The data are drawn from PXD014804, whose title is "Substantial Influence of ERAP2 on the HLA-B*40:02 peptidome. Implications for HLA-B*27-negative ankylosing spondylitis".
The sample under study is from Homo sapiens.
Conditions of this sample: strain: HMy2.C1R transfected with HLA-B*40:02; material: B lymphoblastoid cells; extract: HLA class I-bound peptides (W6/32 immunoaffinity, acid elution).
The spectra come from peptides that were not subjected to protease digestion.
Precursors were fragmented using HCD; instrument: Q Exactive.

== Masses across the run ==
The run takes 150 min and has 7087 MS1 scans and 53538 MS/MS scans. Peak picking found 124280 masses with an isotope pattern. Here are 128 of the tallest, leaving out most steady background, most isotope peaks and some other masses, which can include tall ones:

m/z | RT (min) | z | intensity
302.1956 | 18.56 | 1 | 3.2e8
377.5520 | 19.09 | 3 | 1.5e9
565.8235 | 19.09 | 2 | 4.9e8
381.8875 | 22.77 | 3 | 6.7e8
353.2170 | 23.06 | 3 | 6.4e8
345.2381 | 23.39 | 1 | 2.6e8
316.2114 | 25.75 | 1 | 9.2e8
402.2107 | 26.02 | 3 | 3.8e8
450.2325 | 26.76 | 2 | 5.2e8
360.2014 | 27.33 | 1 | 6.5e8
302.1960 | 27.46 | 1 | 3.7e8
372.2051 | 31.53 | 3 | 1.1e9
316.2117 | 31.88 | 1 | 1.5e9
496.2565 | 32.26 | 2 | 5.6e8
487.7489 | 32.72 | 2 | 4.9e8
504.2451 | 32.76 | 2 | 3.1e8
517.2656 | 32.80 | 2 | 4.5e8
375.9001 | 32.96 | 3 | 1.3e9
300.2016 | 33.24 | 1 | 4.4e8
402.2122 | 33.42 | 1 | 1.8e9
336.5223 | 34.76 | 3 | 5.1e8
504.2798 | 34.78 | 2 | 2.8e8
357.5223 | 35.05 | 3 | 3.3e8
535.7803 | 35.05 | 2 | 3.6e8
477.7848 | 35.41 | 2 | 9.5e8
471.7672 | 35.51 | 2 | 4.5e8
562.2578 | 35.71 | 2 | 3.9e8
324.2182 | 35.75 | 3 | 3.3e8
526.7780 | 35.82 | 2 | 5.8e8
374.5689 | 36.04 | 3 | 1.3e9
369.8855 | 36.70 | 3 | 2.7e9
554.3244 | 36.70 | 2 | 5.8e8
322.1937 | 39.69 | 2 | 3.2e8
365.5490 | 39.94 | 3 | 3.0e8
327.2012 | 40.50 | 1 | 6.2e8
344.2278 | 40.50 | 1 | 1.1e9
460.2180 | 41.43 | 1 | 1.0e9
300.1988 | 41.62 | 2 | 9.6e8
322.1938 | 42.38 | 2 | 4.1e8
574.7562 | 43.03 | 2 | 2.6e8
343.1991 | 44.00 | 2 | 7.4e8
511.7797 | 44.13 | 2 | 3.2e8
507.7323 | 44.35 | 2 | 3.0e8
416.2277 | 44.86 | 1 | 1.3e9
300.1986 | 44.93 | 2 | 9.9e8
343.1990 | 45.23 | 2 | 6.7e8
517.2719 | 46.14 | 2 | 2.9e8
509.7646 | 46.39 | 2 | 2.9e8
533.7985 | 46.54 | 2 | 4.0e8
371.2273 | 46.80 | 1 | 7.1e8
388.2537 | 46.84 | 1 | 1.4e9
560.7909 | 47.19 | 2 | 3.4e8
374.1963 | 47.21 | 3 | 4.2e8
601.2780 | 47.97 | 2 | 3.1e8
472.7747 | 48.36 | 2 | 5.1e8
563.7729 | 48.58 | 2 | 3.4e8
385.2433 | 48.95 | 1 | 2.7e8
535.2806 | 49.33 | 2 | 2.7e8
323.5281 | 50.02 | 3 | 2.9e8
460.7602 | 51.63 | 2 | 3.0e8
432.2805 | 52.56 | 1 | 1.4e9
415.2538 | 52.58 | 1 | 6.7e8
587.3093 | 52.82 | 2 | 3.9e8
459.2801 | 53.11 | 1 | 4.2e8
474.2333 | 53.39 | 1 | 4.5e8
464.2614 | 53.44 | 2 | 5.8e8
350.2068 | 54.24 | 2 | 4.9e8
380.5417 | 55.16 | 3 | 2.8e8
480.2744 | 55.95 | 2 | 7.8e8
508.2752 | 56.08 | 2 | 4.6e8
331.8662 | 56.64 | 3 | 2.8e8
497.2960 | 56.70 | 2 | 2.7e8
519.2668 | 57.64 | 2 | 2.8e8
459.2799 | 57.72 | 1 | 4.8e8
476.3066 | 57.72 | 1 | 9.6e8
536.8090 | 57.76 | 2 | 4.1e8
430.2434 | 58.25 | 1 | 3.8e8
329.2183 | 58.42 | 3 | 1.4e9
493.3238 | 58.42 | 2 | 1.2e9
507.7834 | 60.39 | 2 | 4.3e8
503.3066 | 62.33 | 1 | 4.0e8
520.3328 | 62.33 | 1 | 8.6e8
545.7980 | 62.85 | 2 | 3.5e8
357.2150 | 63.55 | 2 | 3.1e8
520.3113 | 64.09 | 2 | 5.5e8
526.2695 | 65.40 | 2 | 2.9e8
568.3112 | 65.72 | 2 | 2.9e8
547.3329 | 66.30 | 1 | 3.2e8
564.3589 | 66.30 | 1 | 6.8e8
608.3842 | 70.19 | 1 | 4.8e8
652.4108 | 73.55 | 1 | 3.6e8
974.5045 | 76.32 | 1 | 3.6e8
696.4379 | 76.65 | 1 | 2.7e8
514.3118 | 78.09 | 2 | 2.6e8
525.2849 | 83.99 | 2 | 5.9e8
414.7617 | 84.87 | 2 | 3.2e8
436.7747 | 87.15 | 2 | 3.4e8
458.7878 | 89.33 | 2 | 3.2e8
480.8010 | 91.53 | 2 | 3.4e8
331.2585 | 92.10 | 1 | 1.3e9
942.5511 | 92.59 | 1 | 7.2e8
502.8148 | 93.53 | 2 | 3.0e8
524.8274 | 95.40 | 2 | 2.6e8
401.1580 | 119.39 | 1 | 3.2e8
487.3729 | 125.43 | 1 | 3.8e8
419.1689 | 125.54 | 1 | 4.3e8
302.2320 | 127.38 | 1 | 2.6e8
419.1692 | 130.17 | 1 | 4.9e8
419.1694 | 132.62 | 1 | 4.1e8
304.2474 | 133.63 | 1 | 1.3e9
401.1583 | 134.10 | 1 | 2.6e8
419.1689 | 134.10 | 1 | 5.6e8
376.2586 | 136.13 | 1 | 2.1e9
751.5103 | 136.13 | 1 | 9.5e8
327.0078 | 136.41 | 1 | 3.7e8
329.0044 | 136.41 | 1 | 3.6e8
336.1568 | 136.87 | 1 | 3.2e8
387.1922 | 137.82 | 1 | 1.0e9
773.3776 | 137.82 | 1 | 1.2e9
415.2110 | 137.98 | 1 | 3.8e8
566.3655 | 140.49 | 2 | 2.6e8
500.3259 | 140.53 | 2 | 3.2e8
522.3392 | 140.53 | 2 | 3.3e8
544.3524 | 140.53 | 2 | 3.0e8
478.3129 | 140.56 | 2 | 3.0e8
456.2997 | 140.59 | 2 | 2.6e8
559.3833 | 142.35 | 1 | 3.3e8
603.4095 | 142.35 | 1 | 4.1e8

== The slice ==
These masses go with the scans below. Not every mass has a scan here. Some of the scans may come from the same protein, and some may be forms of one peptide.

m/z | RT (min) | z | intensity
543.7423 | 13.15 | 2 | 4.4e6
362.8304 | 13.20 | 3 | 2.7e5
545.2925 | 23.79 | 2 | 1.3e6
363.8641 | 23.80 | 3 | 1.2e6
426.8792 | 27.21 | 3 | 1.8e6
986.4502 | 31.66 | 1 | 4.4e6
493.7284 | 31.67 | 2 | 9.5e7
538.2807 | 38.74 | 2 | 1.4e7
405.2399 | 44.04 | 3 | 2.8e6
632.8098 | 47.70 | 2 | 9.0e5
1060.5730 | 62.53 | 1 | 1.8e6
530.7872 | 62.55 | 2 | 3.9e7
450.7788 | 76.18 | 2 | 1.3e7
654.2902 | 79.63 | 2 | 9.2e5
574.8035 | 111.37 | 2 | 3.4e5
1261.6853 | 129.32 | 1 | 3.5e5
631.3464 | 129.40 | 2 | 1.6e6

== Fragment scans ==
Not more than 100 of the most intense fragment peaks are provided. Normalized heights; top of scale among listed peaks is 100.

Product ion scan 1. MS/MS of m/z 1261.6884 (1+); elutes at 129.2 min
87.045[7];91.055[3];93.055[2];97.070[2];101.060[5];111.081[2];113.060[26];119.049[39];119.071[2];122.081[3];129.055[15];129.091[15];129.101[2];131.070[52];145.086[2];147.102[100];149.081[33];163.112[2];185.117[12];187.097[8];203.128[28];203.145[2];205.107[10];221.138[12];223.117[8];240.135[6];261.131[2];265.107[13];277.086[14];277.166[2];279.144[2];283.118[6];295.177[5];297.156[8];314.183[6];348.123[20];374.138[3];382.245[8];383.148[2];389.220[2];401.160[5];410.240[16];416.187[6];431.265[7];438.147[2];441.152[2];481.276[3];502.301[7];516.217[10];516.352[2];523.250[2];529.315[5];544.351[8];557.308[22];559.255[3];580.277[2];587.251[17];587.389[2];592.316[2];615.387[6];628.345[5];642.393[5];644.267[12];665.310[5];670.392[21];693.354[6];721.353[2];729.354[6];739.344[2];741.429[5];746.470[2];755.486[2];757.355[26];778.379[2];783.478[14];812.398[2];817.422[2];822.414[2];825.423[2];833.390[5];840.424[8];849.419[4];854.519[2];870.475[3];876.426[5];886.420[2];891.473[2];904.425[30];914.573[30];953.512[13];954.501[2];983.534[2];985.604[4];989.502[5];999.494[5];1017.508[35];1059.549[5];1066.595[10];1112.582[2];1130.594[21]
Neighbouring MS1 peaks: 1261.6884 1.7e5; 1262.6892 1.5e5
Likeliest peptide: M(+15.99)EAPAAGLFLLL 99%
Identified fragments: 240.135: int. APA | 277.086: b2 | 297.156: int. PAAG | 348.123: b3 | 389.220: int. AGLF | 410.240: int. PAAGL | 431.265: int. GLFL | 516.217: b5 | 523.250: b6-CH4SO | 557.308: int. PAAGLF | 559.255: a6 | 580.277: b7-CH4SO | 587.251: b6 | 644.267: b7 | 693.354: b8-CH4SO | 739.344: b8-H2O | 757.355: b8 | 840.424: b9-CH4SO | 876.426: a9 | 886.420: b9-H2O | 904.425: b9 | 914.573: y9 | 953.512: b10-CH4SO | 985.604: y10 | 999.494: b10-H2O | 1017.508: b10 | 1066.595: b11-CH4SO | 1112.582: b11-H2O | 1130.594: b11

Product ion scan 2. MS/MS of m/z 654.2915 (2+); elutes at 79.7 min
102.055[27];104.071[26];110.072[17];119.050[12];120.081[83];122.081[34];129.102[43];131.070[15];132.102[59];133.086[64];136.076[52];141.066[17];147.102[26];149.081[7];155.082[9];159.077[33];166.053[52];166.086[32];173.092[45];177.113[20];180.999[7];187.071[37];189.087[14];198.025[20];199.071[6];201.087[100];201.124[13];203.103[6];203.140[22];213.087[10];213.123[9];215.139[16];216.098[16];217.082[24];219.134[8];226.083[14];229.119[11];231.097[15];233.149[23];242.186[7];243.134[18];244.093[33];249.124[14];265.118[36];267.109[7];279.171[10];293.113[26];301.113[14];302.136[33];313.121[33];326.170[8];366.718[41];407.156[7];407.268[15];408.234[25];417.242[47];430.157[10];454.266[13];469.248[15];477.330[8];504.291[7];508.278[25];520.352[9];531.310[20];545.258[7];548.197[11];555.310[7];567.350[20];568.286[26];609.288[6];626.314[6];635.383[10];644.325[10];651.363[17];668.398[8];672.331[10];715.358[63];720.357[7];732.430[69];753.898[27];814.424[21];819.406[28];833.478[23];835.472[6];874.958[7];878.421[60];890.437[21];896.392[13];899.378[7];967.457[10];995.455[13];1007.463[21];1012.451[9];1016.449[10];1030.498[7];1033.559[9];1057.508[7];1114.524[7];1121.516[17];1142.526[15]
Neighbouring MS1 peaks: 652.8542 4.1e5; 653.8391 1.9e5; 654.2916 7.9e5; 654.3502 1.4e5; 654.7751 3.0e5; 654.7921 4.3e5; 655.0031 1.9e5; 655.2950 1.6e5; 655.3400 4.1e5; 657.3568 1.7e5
Likeliest peptide: GENEYFRVFM(+15.99) 99%
Identified fragments: 102.055: imm. E | 120.081: imm. F | 136.076: imm. Y | 159.077: a2 | 166.053: y1 | 187.071: b2 | 249.124: y2-CH4SO | 301.113: b3 | 313.121: y2 | 407.156: int. NEY | 430.157: b4 | 504.291: y4-CH4SO | 568.286: y4 | 651.363: y5-CH4SO | 715.358: y5 | 814.424: y6-CH4SO | 878.421: y6 | 896.392: b7 | 967.457: a8 | 995.455: b8 | 1007.463: y7 | 1057.508: y8-CH4SO | 1114.524: a9 | 1121.516: y8 | 1142.526: b9

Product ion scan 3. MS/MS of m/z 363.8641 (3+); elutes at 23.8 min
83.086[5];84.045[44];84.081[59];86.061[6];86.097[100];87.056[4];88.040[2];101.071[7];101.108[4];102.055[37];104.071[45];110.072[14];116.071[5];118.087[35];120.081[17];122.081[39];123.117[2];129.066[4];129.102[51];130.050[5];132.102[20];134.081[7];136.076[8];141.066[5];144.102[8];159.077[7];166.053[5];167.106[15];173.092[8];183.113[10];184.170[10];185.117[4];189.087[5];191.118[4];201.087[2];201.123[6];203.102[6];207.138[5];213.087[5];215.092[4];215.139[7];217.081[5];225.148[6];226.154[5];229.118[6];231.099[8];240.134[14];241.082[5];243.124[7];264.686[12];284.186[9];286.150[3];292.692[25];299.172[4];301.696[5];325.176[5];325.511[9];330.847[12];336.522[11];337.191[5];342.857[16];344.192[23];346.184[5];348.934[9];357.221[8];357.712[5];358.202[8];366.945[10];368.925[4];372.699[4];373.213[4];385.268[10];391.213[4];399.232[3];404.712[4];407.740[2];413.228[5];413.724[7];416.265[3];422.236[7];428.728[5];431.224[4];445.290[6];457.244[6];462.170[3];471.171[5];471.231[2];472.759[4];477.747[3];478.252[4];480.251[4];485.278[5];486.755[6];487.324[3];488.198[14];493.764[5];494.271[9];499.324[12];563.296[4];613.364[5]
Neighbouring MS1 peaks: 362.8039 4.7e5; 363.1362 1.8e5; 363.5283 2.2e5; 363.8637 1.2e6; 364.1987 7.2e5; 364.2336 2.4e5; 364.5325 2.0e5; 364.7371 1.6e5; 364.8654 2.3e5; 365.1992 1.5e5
Likeliest peptide: KEKQVTEEV 90%
Identified fragments: 84.045: imm. E-H2O | 84.081: imm. K-NH3 | 101.071: imm. Q | 101.108: a1 | 102.055: imm. E | 118.087: y1 | 229.118: y2-H2O | 240.134: b2-H2O | 357.712: b6++ | 413.228: b7-H2O++ | 413.724: b7-NH3++ | 422.236: b7++ | 477.747: b8-H2O++ | 486.755: b8++ | 613.364: b5

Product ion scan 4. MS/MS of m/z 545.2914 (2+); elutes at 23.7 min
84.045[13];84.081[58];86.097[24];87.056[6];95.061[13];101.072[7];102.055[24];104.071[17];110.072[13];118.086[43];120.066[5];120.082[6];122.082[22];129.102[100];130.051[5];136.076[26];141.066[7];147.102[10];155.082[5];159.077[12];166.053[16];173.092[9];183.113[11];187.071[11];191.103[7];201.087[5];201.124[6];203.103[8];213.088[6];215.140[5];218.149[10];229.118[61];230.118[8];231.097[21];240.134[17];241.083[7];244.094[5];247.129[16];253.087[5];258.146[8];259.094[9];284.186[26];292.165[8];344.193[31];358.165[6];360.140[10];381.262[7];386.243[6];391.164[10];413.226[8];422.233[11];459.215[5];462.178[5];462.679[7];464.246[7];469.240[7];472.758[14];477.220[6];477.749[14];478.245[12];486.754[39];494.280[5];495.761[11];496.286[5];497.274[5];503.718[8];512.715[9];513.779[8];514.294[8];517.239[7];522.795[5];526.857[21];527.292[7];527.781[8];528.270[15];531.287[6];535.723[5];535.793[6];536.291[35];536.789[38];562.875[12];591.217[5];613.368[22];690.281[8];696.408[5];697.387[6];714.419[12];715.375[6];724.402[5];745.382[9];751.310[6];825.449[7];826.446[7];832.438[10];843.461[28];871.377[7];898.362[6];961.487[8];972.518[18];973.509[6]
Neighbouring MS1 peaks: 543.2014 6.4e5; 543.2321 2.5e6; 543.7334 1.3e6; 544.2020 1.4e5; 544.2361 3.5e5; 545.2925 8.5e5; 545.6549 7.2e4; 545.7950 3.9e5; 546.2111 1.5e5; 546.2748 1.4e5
Same neutral mass as scan 3, in a different charge state and at about the same time. The peaks in common include that scan's b5, b7++, b8++ and y1.
Likeliest peptide: KEKQVTEEV 99%
Identified fragments: 84.045: imm. E-H2O | 84.081: imm. K-NH3 | 101.072: imm. Q | 102.055: imm. E | 118.086: y1 | 229.118: y2-H2O | 240.134: b2-H2O | 247.129: y2 | 258.146: b2 | 358.165: y3-H2O | 360.140: int. TEE | 386.243: b3 | 413.226: b7-H2O++ | 422.233: b7++ | 459.215: y4-H2O | 477.220: y4 | 477.749: b8-H2O++ | 478.245: b8-NH3++ | 486.754: b8++ | 496.286: b4-H2O | 497.274: b4-NH3 | 514.294: b4 | 536.291: precursor-H2O++ | 536.789: precursor-H2O++ iso1 | 613.368: b5 | 696.408: b6-H2O | 697.387: b6-NH3 | 714.419: b6 | 825.449: b7-H2O | 832.438: y7 | 843.461: b7 | 961.487: y8

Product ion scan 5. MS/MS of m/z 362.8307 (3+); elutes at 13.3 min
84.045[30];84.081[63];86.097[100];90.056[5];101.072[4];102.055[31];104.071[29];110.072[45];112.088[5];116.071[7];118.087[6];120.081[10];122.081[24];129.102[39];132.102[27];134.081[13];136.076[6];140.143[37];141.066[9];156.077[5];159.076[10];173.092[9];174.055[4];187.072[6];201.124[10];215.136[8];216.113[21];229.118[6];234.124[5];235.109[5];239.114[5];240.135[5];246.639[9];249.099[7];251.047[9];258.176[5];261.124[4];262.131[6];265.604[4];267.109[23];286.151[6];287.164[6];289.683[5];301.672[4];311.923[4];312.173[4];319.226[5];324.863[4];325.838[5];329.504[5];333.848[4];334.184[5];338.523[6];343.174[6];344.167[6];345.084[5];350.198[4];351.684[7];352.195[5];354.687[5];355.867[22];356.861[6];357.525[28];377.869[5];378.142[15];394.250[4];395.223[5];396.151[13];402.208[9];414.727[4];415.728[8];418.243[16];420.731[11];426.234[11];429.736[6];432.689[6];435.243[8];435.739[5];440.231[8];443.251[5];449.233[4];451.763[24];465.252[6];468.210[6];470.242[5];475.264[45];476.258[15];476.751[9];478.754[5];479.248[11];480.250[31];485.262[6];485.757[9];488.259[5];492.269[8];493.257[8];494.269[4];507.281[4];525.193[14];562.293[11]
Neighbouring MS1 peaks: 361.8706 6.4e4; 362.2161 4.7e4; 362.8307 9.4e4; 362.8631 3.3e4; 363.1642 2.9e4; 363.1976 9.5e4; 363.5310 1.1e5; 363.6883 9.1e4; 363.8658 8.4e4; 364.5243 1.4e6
Likeliest peptide: HEEESGGRSV 99%
Identified fragments: 84.045: imm. E-H2O | 102.055: imm. E | 110.072: imm. H | 112.088: imm. R-NH3 | 118.087: y1 | 239.114: a2 | 249.099: b2-H2O | 267.109: b2 | 378.142: b3-H2O | 396.151: b3 | 418.243: y4 | 432.689: b8-H2O++ | 475.264: y5 | 525.193: b4 | 562.293: y6

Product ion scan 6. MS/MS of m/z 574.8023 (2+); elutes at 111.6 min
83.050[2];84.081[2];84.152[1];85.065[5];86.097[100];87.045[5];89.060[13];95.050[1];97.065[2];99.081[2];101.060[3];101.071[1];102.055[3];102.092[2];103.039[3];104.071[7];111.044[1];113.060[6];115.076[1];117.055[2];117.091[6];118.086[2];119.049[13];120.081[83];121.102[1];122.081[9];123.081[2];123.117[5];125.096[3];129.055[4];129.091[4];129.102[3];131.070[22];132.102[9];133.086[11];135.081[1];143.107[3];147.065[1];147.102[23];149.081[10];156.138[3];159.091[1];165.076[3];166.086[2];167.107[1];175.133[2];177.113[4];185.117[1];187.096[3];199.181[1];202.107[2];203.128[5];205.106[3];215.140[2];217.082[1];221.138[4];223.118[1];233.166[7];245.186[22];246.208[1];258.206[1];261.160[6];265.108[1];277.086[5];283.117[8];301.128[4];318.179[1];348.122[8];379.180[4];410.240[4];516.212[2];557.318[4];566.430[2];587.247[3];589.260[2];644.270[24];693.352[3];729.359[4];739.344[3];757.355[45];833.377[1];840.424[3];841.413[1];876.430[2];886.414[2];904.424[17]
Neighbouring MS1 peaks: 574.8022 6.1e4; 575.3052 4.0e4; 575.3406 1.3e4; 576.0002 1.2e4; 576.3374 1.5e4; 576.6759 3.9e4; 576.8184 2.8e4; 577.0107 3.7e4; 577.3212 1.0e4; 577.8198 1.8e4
Relative to scan 1, this peptide measures about 113.09 Da lighter. Recurring here: scan 1's b2, b3, b5, b6, b7, b8 and b9.
Likeliest peptide: M(+15.99)EAPAAGLFLL 99%
Identified fragments: 86.097: imm. L/I | 102.055: imm. E | 120.081: imm. F | 132.102: y1 | 233.166: int. LF-CO | 245.186: y2 | 261.160: int. LF | 277.086: b2 | 318.179: int. GLF | 348.122: b3 | 410.240: int. PAAGL | 516.212: b5 | 587.247: b6 | 644.270: b7 | 693.352: b8-CH4SO | 729.359: a8 | 739.344: b8-H2O | 757.355: b8 | 840.424: b9-CH4SO | 876.430: a9 | 886.414: b9-H2O | 904.424: b9

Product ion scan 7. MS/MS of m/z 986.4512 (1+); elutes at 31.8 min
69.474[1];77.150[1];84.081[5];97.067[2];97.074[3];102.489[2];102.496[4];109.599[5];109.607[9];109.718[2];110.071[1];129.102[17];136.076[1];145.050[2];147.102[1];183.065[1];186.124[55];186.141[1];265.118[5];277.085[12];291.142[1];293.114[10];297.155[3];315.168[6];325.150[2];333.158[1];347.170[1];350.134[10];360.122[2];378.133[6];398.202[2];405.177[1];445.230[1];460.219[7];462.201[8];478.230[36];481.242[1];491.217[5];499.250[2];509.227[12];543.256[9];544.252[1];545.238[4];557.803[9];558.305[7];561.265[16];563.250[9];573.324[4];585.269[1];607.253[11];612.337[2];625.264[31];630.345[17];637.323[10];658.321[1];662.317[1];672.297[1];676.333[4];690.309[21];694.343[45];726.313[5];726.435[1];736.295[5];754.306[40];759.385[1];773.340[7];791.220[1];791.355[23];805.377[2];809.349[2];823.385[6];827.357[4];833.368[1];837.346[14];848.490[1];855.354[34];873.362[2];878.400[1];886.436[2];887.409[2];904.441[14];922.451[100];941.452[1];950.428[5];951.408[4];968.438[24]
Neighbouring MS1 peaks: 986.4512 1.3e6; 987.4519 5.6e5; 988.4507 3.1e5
Likeliest peptide: YEGKM(+15.99)ETL 99%
Identified fragments: 84.081: imm. K-NH3 | 136.076: imm. Y | 186.124: int. GK | 265.118: a2 | 277.085: int. M(+15.99)E | 293.114: b2 | 297.155: int. EGK-H2O | 315.168: int. EGK | 333.158: int. GKM(+15.99) | 350.134: b3 | 360.122: int. M(+15.99)ET-H2O | 378.133: int. M(+15.99)ET | 405.177: int. KM(+15.99)E | 445.230: y4-CH4SO | 460.219: b4-H2O | 462.201: int. EGKM(+15.99) | 478.230: b4 | 491.217: y4-H2O | 509.227: y4 | 561.265: b5-CH4SO | 573.324: y5-CH4SO | 607.253: b5-H2O | 625.264: b5 | 630.345: y6-CH4SO | 637.323: y5 | 676.333: y6-H2O | 690.309: b6-CH4SO | 694.343: y6 | 726.313: a6 | 736.295: b6-H2O | 754.306: b6 | 759.385: y7-CH4SO | 791.355: b7-CH4SO | 805.377: y7-H2O | 823.385: y7 | 827.357: a7 | 837.346: b7-H2O | 855.354: b7 | 922.451: precursor-CH4SO | 968.438: precursor-H2O

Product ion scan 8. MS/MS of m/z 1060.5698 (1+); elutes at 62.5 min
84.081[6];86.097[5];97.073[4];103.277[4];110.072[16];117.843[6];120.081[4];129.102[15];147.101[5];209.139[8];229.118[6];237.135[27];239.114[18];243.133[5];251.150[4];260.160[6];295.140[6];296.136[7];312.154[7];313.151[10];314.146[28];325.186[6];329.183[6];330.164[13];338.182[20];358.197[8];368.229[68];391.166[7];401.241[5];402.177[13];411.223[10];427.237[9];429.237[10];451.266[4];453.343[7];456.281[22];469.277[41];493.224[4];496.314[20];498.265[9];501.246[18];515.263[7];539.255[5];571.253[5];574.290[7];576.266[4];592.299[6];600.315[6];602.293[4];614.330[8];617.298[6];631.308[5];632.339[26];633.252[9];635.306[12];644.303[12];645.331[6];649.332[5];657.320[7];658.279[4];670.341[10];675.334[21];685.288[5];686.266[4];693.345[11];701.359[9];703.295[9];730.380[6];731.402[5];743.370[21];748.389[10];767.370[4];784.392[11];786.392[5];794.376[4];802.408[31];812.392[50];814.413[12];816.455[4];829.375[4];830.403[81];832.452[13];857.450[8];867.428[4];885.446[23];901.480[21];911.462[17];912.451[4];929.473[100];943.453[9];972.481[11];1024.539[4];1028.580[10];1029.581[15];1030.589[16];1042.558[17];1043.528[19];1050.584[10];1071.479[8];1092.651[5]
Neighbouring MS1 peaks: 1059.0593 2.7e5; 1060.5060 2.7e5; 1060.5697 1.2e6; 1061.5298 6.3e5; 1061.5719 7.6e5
Likeliest peptide: VETVYTHVL 99%
Identified fragments: 86.097: imm. L/I | 110.072: imm. H | 209.139: int. HV-CO | 229.118: b2 | 237.135: int. HV | 239.114: int. TH | 330.164: b3 | 338.182: int. THV | 368.229: y3 | 401.241: a4 | 402.177: int. YTH | 411.223: b4-H2O | 429.237: b4 | 451.266: y4-H2O | 469.277: y4 | 501.246: int. VYTH | 574.290: b5-H2O | 592.299: b5 | 614.330: y5-H2O | 632.339: y5 | 675.334: b6-H2O | 693.345: b6 | 731.402: y6 | 802.408: a7 | 812.392: b7-H2O | 830.403: b7 | 832.452: y7 | 901.480: a8 | 911.462: b8-H2O | 929.473: b8 | 1042.558: precursor-H2O
Probably co-isolated: SEVTFALHSA/1 at m/z 1061.53, with 314.146: y3 | 498.265: y5 | 635.306: b6 | 645.331: y6 | 748.389: b7 | 885.446: b8 | 972.481: b9

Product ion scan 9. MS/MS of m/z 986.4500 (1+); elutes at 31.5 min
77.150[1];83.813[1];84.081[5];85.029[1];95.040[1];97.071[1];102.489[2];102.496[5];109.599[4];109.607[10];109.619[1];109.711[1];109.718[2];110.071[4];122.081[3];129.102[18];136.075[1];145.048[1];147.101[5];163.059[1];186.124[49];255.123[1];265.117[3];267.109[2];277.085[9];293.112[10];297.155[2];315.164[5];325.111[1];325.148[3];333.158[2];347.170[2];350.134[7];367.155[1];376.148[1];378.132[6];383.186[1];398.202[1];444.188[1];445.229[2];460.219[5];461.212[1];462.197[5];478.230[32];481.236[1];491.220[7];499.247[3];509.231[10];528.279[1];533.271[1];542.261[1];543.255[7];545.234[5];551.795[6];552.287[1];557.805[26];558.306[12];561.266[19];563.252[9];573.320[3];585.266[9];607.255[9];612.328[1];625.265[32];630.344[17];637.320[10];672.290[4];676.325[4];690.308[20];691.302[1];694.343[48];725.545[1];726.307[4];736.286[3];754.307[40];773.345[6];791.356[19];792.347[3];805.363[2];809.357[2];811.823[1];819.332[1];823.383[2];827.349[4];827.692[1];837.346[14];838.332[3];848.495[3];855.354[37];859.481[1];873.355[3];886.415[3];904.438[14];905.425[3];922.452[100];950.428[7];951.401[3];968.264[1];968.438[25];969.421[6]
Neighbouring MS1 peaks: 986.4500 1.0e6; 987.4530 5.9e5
Same precursor as scan 7 and at about the same time. Shared peaks include scan 7's b4, b5, b6, b7, y4, y5, y6 and y7.
Likeliest peptide: YEGKM(+15.99)ETL 99%
Identified fragments: 84.081: imm. K-NH3 | 136.075: imm. Y | 265.117: a2 | 293.112: b2 | 297.155: int. EGK-H2O | 315.164: int. EGK | 333.158: int. GKM(+15.99) | 350.134: b3 | 378.132: int. M(+15.99)ET | 445.229: y4-CH4SO | 460.219: b4-H2O | 462.197: int. EGKM(+15.99) | 478.230: b4 | 491.220: y4-H2O | 509.231: y4 | 561.266: b5-CH4SO | 573.320: y5-CH4SO | 607.255: b5-H2O | 625.265: b5 | 630.344: y6-CH4SO | 637.320: y5 | 690.308: b6-CH4SO | 694.343: y6 | 726.307: a6 | 754.307: b6 | 791.356: b7-CH4SO | 823.383: y7 | 837.346: b7-H2O | 838.332: b7-NH3 | 855.354: b7 | 922.452: precursor-CH4SO | 968.438: precursor-H2O | 969.421: precursor-NH3

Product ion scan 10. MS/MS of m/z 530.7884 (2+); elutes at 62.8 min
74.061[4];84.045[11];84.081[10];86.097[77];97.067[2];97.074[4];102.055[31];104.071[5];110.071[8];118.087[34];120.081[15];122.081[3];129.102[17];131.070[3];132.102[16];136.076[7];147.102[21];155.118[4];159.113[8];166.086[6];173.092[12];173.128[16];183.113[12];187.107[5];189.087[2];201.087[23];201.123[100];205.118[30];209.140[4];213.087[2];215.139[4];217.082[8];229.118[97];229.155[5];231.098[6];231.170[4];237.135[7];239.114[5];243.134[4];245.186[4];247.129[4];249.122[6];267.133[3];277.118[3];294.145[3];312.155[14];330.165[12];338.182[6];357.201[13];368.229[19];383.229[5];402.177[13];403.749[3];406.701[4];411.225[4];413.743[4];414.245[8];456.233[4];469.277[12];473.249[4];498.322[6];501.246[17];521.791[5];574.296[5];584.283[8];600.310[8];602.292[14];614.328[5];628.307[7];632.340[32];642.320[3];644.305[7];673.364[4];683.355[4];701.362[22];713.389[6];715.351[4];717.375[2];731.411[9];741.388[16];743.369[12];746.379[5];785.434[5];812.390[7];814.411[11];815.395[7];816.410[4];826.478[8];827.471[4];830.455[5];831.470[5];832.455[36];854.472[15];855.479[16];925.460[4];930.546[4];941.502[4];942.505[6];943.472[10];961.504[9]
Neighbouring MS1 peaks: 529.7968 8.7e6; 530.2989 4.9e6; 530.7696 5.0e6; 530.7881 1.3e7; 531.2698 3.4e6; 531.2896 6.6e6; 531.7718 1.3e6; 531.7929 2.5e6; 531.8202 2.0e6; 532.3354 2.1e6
Same neutral mass as scan 8, at another charge and at about the same time. The peaks in common include that scan's b2, b3, y3, y4, y5, y6 and y7.
Likeliest peptide: VETVYTHVL 99%
Identified fragments: 74.061: imm. T | 84.045: imm. E-H2O | 86.097: imm. L/I | 102.055: imm. E | 110.071: imm. H | 132.102: y1 | 136.076: imm. Y | 201.123: a2 | 209.140: int. HV-CO | 213.087: int. ET-H2O | 229.118: b2 | 231.098: int. ET | 231.170: y2 | 237.135: int. HV | 239.114: int. TH | 312.155: b3-H2O | 330.165: b3 | 338.182: int. THV | 357.201: y6-H2O++ | 368.229: y3 | 402.177: int. YTH | 406.701: b7-H2O++ | 411.225: b4-H2O | 456.233: b8-H2O++ | 469.277: y4 | 501.246: int. VYTH | 614.328: y5-H2O | 632.340: y5 | 731.411: y6 | 812.390: b7-H2O | 832.455: y7 | 961.504: y8

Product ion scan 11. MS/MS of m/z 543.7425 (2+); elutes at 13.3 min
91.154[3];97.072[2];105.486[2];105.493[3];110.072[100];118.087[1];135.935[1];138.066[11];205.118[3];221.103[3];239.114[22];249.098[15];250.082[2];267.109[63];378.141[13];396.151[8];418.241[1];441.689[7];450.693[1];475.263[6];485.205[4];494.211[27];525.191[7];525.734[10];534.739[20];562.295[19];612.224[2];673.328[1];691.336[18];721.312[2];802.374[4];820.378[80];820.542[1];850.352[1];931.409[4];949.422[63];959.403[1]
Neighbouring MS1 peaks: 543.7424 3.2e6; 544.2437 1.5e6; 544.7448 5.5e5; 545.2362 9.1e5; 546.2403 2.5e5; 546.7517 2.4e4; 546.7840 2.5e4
Same neutral mass as scan 5, in a different charge state and at about the same time. The peaks in common include scan 5's b2, b3, b4, y1, y4, y5 and y6.
Likeliest peptide: HEEESGGRSV 99%
Identified fragments: 110.072: imm. H | 118.087: y1 | 205.118: y2 | 239.114: a2 | 249.098: b2-H2O | 267.109: b2 | 378.141: b3-H2O | 396.151: b3 | 418.241: y4 | 441.689: b8++ | 475.263: y5 | 485.205: b9++ | 525.191: b4 | 534.739: precursor-H2O++ | 562.295: y6 | 612.224: b5 | 673.328: y7-H2O | 691.336: y7 | 802.374: y8-H2O | 820.378: y8 | 931.409: y9-H2O | 949.422: y9

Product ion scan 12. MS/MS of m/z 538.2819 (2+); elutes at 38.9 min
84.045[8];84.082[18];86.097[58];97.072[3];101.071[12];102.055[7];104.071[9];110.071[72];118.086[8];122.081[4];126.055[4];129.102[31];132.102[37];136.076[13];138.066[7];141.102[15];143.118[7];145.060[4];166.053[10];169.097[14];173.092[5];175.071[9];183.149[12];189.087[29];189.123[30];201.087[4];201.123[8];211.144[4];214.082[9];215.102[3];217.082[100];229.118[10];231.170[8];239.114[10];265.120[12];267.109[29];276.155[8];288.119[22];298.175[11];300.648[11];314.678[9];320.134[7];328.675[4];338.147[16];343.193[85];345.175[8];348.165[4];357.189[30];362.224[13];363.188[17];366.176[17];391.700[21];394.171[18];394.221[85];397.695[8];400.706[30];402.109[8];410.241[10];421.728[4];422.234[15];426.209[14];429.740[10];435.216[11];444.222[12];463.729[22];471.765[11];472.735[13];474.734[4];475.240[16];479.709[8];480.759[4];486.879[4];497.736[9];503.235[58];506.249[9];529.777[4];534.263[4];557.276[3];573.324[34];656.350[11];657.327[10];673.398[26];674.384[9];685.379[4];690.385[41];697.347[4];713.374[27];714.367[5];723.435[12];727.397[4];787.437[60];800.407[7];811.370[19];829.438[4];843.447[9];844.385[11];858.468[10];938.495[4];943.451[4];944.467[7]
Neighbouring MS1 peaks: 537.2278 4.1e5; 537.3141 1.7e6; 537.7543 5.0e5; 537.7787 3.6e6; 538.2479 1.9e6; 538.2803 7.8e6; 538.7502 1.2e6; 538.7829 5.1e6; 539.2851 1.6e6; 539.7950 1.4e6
Likeliest peptide: HEVHPISSGL 99%
Identified fragments: 84.045: imm. E-H2O | 86.097: imm. L/I | 102.055: imm. E | 110.071: imm. H | 132.102: y1 | 189.123: y2 | 239.114: a2 | 267.109: b2 | 276.155: y3 | 298.175: int. PIS | 300.648: b5++ | 345.175: y4-H2O | 348.165: b3-H2O | 357.189: b6++ | 363.188: y4 | 366.176: b3 | 391.700: b7-H2O++ | 400.706: b7++ | 435.216: b8-H2O++ | 444.222: b8++ | 463.729: b9-H2O++ | 472.735: b9++ | 475.240: a4 | 503.235: b4 | 573.324: y6 | 685.379: a6 | 713.374: b6 | 800.407: b7 | 938.495: y9 | 944.467: b9

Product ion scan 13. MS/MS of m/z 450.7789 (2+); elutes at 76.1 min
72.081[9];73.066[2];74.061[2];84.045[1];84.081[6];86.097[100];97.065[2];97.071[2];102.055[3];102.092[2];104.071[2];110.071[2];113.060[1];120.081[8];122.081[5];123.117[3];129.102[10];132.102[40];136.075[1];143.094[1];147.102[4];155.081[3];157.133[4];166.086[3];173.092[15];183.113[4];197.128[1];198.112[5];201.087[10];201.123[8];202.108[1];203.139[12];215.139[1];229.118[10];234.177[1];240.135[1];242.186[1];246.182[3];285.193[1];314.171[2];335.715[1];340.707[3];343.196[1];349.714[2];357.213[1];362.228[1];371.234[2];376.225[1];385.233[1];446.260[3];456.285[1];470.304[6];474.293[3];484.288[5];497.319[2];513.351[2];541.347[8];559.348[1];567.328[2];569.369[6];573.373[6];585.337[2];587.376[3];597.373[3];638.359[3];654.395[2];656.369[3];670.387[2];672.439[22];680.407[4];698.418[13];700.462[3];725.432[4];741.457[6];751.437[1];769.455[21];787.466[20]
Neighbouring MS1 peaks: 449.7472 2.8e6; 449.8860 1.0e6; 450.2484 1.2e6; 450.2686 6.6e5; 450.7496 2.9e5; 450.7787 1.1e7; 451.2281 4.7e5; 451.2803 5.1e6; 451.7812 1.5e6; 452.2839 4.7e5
Likeliest peptide: LDVRITAL 99%
Identified fragments: 72.081: imm. V | 74.061: imm. T | 86.097: imm. L/I | 132.102: y1 | 155.081: int. TA-H2O | 173.092: int. TA | 197.128: int. IT-H2O | 201.123: a2 | 203.139: y2 | 215.139: int. IT | 229.118: b2 | 340.707: b6-H2O++ | 349.714: b6++ | 376.225: b7-H2O++ | 385.233: b7++ | 484.288: b4 | 573.373: y5 | 597.373: b5 | 672.439: y6 | 680.407: b6-H2O | 698.418: b6 | 741.457: a7 | 769.455: b7 | 787.466: y7

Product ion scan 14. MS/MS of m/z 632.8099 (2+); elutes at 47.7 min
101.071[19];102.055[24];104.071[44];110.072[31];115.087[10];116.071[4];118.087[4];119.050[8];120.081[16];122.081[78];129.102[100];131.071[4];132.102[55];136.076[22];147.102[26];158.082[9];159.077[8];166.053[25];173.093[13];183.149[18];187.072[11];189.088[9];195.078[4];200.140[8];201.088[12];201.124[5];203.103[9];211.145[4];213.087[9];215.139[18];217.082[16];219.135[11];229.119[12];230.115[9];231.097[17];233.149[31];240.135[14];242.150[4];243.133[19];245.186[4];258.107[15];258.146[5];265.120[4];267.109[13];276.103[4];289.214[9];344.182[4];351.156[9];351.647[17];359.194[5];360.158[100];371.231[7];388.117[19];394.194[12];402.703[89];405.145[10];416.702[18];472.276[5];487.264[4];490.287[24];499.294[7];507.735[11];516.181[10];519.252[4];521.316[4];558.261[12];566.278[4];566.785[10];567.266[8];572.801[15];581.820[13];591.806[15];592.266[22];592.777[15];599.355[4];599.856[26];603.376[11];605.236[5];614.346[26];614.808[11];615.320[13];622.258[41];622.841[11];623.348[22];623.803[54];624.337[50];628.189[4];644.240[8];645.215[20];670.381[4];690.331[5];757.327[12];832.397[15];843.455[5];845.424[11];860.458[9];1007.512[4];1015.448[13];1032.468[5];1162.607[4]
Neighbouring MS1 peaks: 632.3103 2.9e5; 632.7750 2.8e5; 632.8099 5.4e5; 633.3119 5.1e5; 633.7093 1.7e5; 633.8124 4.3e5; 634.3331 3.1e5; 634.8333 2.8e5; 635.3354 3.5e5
Likeliest peptide: QEM(+15.99)QELKETL 99%
Identified fragments: 101.071: a1 | 102.055: imm. E | 132.102: y1 | 215.139: y2-H2O | 230.115: a2 | 233.149: y2 | 258.107: b2 | 344.182: y3-H2O | 359.194: int. KET | 371.231: int. ELK | 388.117: b3-NH3 | 405.145: b3 | 472.276: y4-H2O | 490.287: y4 | 507.735: b8-H2O++ | 516.181: b4-NH3 | 558.261: b9-H2O++ | 567.266: b9++ | 603.376: y5 | 623.803: precursor-H2O++ | 644.240: b5-H2O | 645.215: b5-NH3 | 757.327: b6-H2O | 843.455: y7-NH3 | 860.458: y7 | 1007.512: y8 | 1015.448: b8-NH3 | 1032.468: b8

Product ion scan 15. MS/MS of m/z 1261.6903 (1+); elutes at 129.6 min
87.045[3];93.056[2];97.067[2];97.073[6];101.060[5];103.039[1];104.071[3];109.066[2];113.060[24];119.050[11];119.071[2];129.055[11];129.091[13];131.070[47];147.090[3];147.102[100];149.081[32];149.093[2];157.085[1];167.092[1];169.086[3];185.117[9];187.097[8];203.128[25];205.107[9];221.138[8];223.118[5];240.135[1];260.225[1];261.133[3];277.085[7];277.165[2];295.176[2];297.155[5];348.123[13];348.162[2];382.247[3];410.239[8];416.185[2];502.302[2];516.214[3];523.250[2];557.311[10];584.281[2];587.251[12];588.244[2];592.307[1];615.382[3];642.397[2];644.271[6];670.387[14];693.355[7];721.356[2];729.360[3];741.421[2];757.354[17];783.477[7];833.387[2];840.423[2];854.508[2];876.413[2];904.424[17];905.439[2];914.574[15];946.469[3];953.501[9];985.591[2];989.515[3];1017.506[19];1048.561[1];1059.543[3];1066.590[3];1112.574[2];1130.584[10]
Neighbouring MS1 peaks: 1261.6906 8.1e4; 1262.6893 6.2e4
The same precursor as scan 1 and at about the same time. Recurring here: scan 1's b5, b6, b7, b8, b9, b10, b11 and y9.
Likeliest peptide: M(+15.99)EAPAAGLFLLL 99%
Identified fragments: 240.135: int. APA | 277.085: b2 | 297.155: int. PAAG | 348.123: b3 | 410.239: int. PAAGL | 516.214: b5 | 523.250: b6-CH4SO | 557.311: int. PAAGLF | 587.251: b6 | 644.271: b7 | 693.355: b8-CH4SO | 729.360: a8 | 757.354: b8 | 840.423: b9-CH4SO | 904.424: b9 | 914.574: y9 | 989.515: a10 | 1017.506: b10 | 1066.590: b11-CH4SO | 1112.574: b11-H2O | 1130.584: b11

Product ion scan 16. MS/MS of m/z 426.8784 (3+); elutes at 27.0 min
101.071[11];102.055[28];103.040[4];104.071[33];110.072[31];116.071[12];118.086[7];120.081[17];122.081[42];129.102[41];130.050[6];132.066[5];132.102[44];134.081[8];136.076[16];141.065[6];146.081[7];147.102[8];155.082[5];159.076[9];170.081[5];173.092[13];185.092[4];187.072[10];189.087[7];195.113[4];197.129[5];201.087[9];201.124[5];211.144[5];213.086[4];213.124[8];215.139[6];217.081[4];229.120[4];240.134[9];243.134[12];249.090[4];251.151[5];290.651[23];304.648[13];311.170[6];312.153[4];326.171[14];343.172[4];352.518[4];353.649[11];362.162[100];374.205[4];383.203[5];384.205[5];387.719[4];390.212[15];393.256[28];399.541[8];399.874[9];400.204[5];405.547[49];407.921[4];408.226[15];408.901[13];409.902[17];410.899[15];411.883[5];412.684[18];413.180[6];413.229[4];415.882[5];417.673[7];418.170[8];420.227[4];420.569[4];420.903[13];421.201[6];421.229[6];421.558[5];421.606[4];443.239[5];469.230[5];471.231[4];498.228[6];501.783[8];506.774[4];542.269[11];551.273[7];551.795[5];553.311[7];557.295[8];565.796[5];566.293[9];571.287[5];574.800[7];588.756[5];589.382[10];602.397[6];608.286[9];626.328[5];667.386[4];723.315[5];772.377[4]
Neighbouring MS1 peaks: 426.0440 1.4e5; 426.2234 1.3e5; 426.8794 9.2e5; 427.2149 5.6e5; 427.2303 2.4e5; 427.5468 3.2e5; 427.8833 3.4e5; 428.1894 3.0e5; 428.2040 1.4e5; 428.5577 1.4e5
Likeliest peptide: M(+15.99)EVEKEKQEL 80%
Identified fragments: 101.071: imm. Q | 102.055: imm. E | 132.102: y1 | 213.086: b2-CH4SO | 243.134: y2-H2O | 249.090: a2 | 312.153: b3-CH4SO | 387.719: y6++ | 405.547: precursor-CH4SO+++ | 421.201: precursor-NH3+++ | 443.239: y7-H2O++ | 501.783: y8++ | 557.295: y9-H2O++ | 566.293: y9++

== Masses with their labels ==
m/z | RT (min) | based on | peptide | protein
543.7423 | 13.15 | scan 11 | HEEESGGRSV | TPR
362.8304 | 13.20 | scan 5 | HEEESGGRSV | TPR
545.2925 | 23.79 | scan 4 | KEKQVTEEV | TPR
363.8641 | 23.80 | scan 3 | KEKQVTEEV | TPR
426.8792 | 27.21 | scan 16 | M(+15.99)EVEKEKQEL (uncertain) | TPR, if the peptide is right
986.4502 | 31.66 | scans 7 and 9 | YEGKM(+15.99)ETL | CBL
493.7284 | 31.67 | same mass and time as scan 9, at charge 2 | YEGKM(+15.99)ETL | CBL
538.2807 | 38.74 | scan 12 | HEVHPISSGL | CBL
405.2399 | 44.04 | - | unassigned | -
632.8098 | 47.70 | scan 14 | QEM(+15.99)QELKETL | TPR
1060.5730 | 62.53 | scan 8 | VETVYTHVL | RPN1
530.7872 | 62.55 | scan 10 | VETVYTHVL | RPN1
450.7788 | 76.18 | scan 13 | LDVRITAL | TPR
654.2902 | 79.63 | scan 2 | GENEYFRVFM(+15.99) | CBL
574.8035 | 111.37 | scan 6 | M(+15.99)EAPAAGLFLL | RPN1
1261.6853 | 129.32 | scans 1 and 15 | M(+15.99)EAPAAGLFLLL | RPN1
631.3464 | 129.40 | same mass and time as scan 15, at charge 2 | M(+15.99)EAPAAGLFLLL | RPN1

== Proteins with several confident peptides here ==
- Scans 1, 6, 8, 10 and 15: 3 peptides of Dolichyl-diphosphooligosaccharide--protein glycosyltransferase subunit 1 (RPN1, P04843). These scans cover residues 1-12 and 131-139 of its 607 residues.
- Scans 2, 7, 9 and 12: 3 peptides of E3 ubiquitin-protein ligase CBL (CBL, P22681). These scans cover residues 102-119 and 210-219 of its 906 residues.
- Scans 3, 4, 5, 11, 13 and 14: 4 peptides of Nucleoprotein TPR (TPR, P12270). These scans cover residues 978-986, 1474-1483, 1595-1602 and 2202-2211 of its 2363 residues. Scan 16 may belong here too.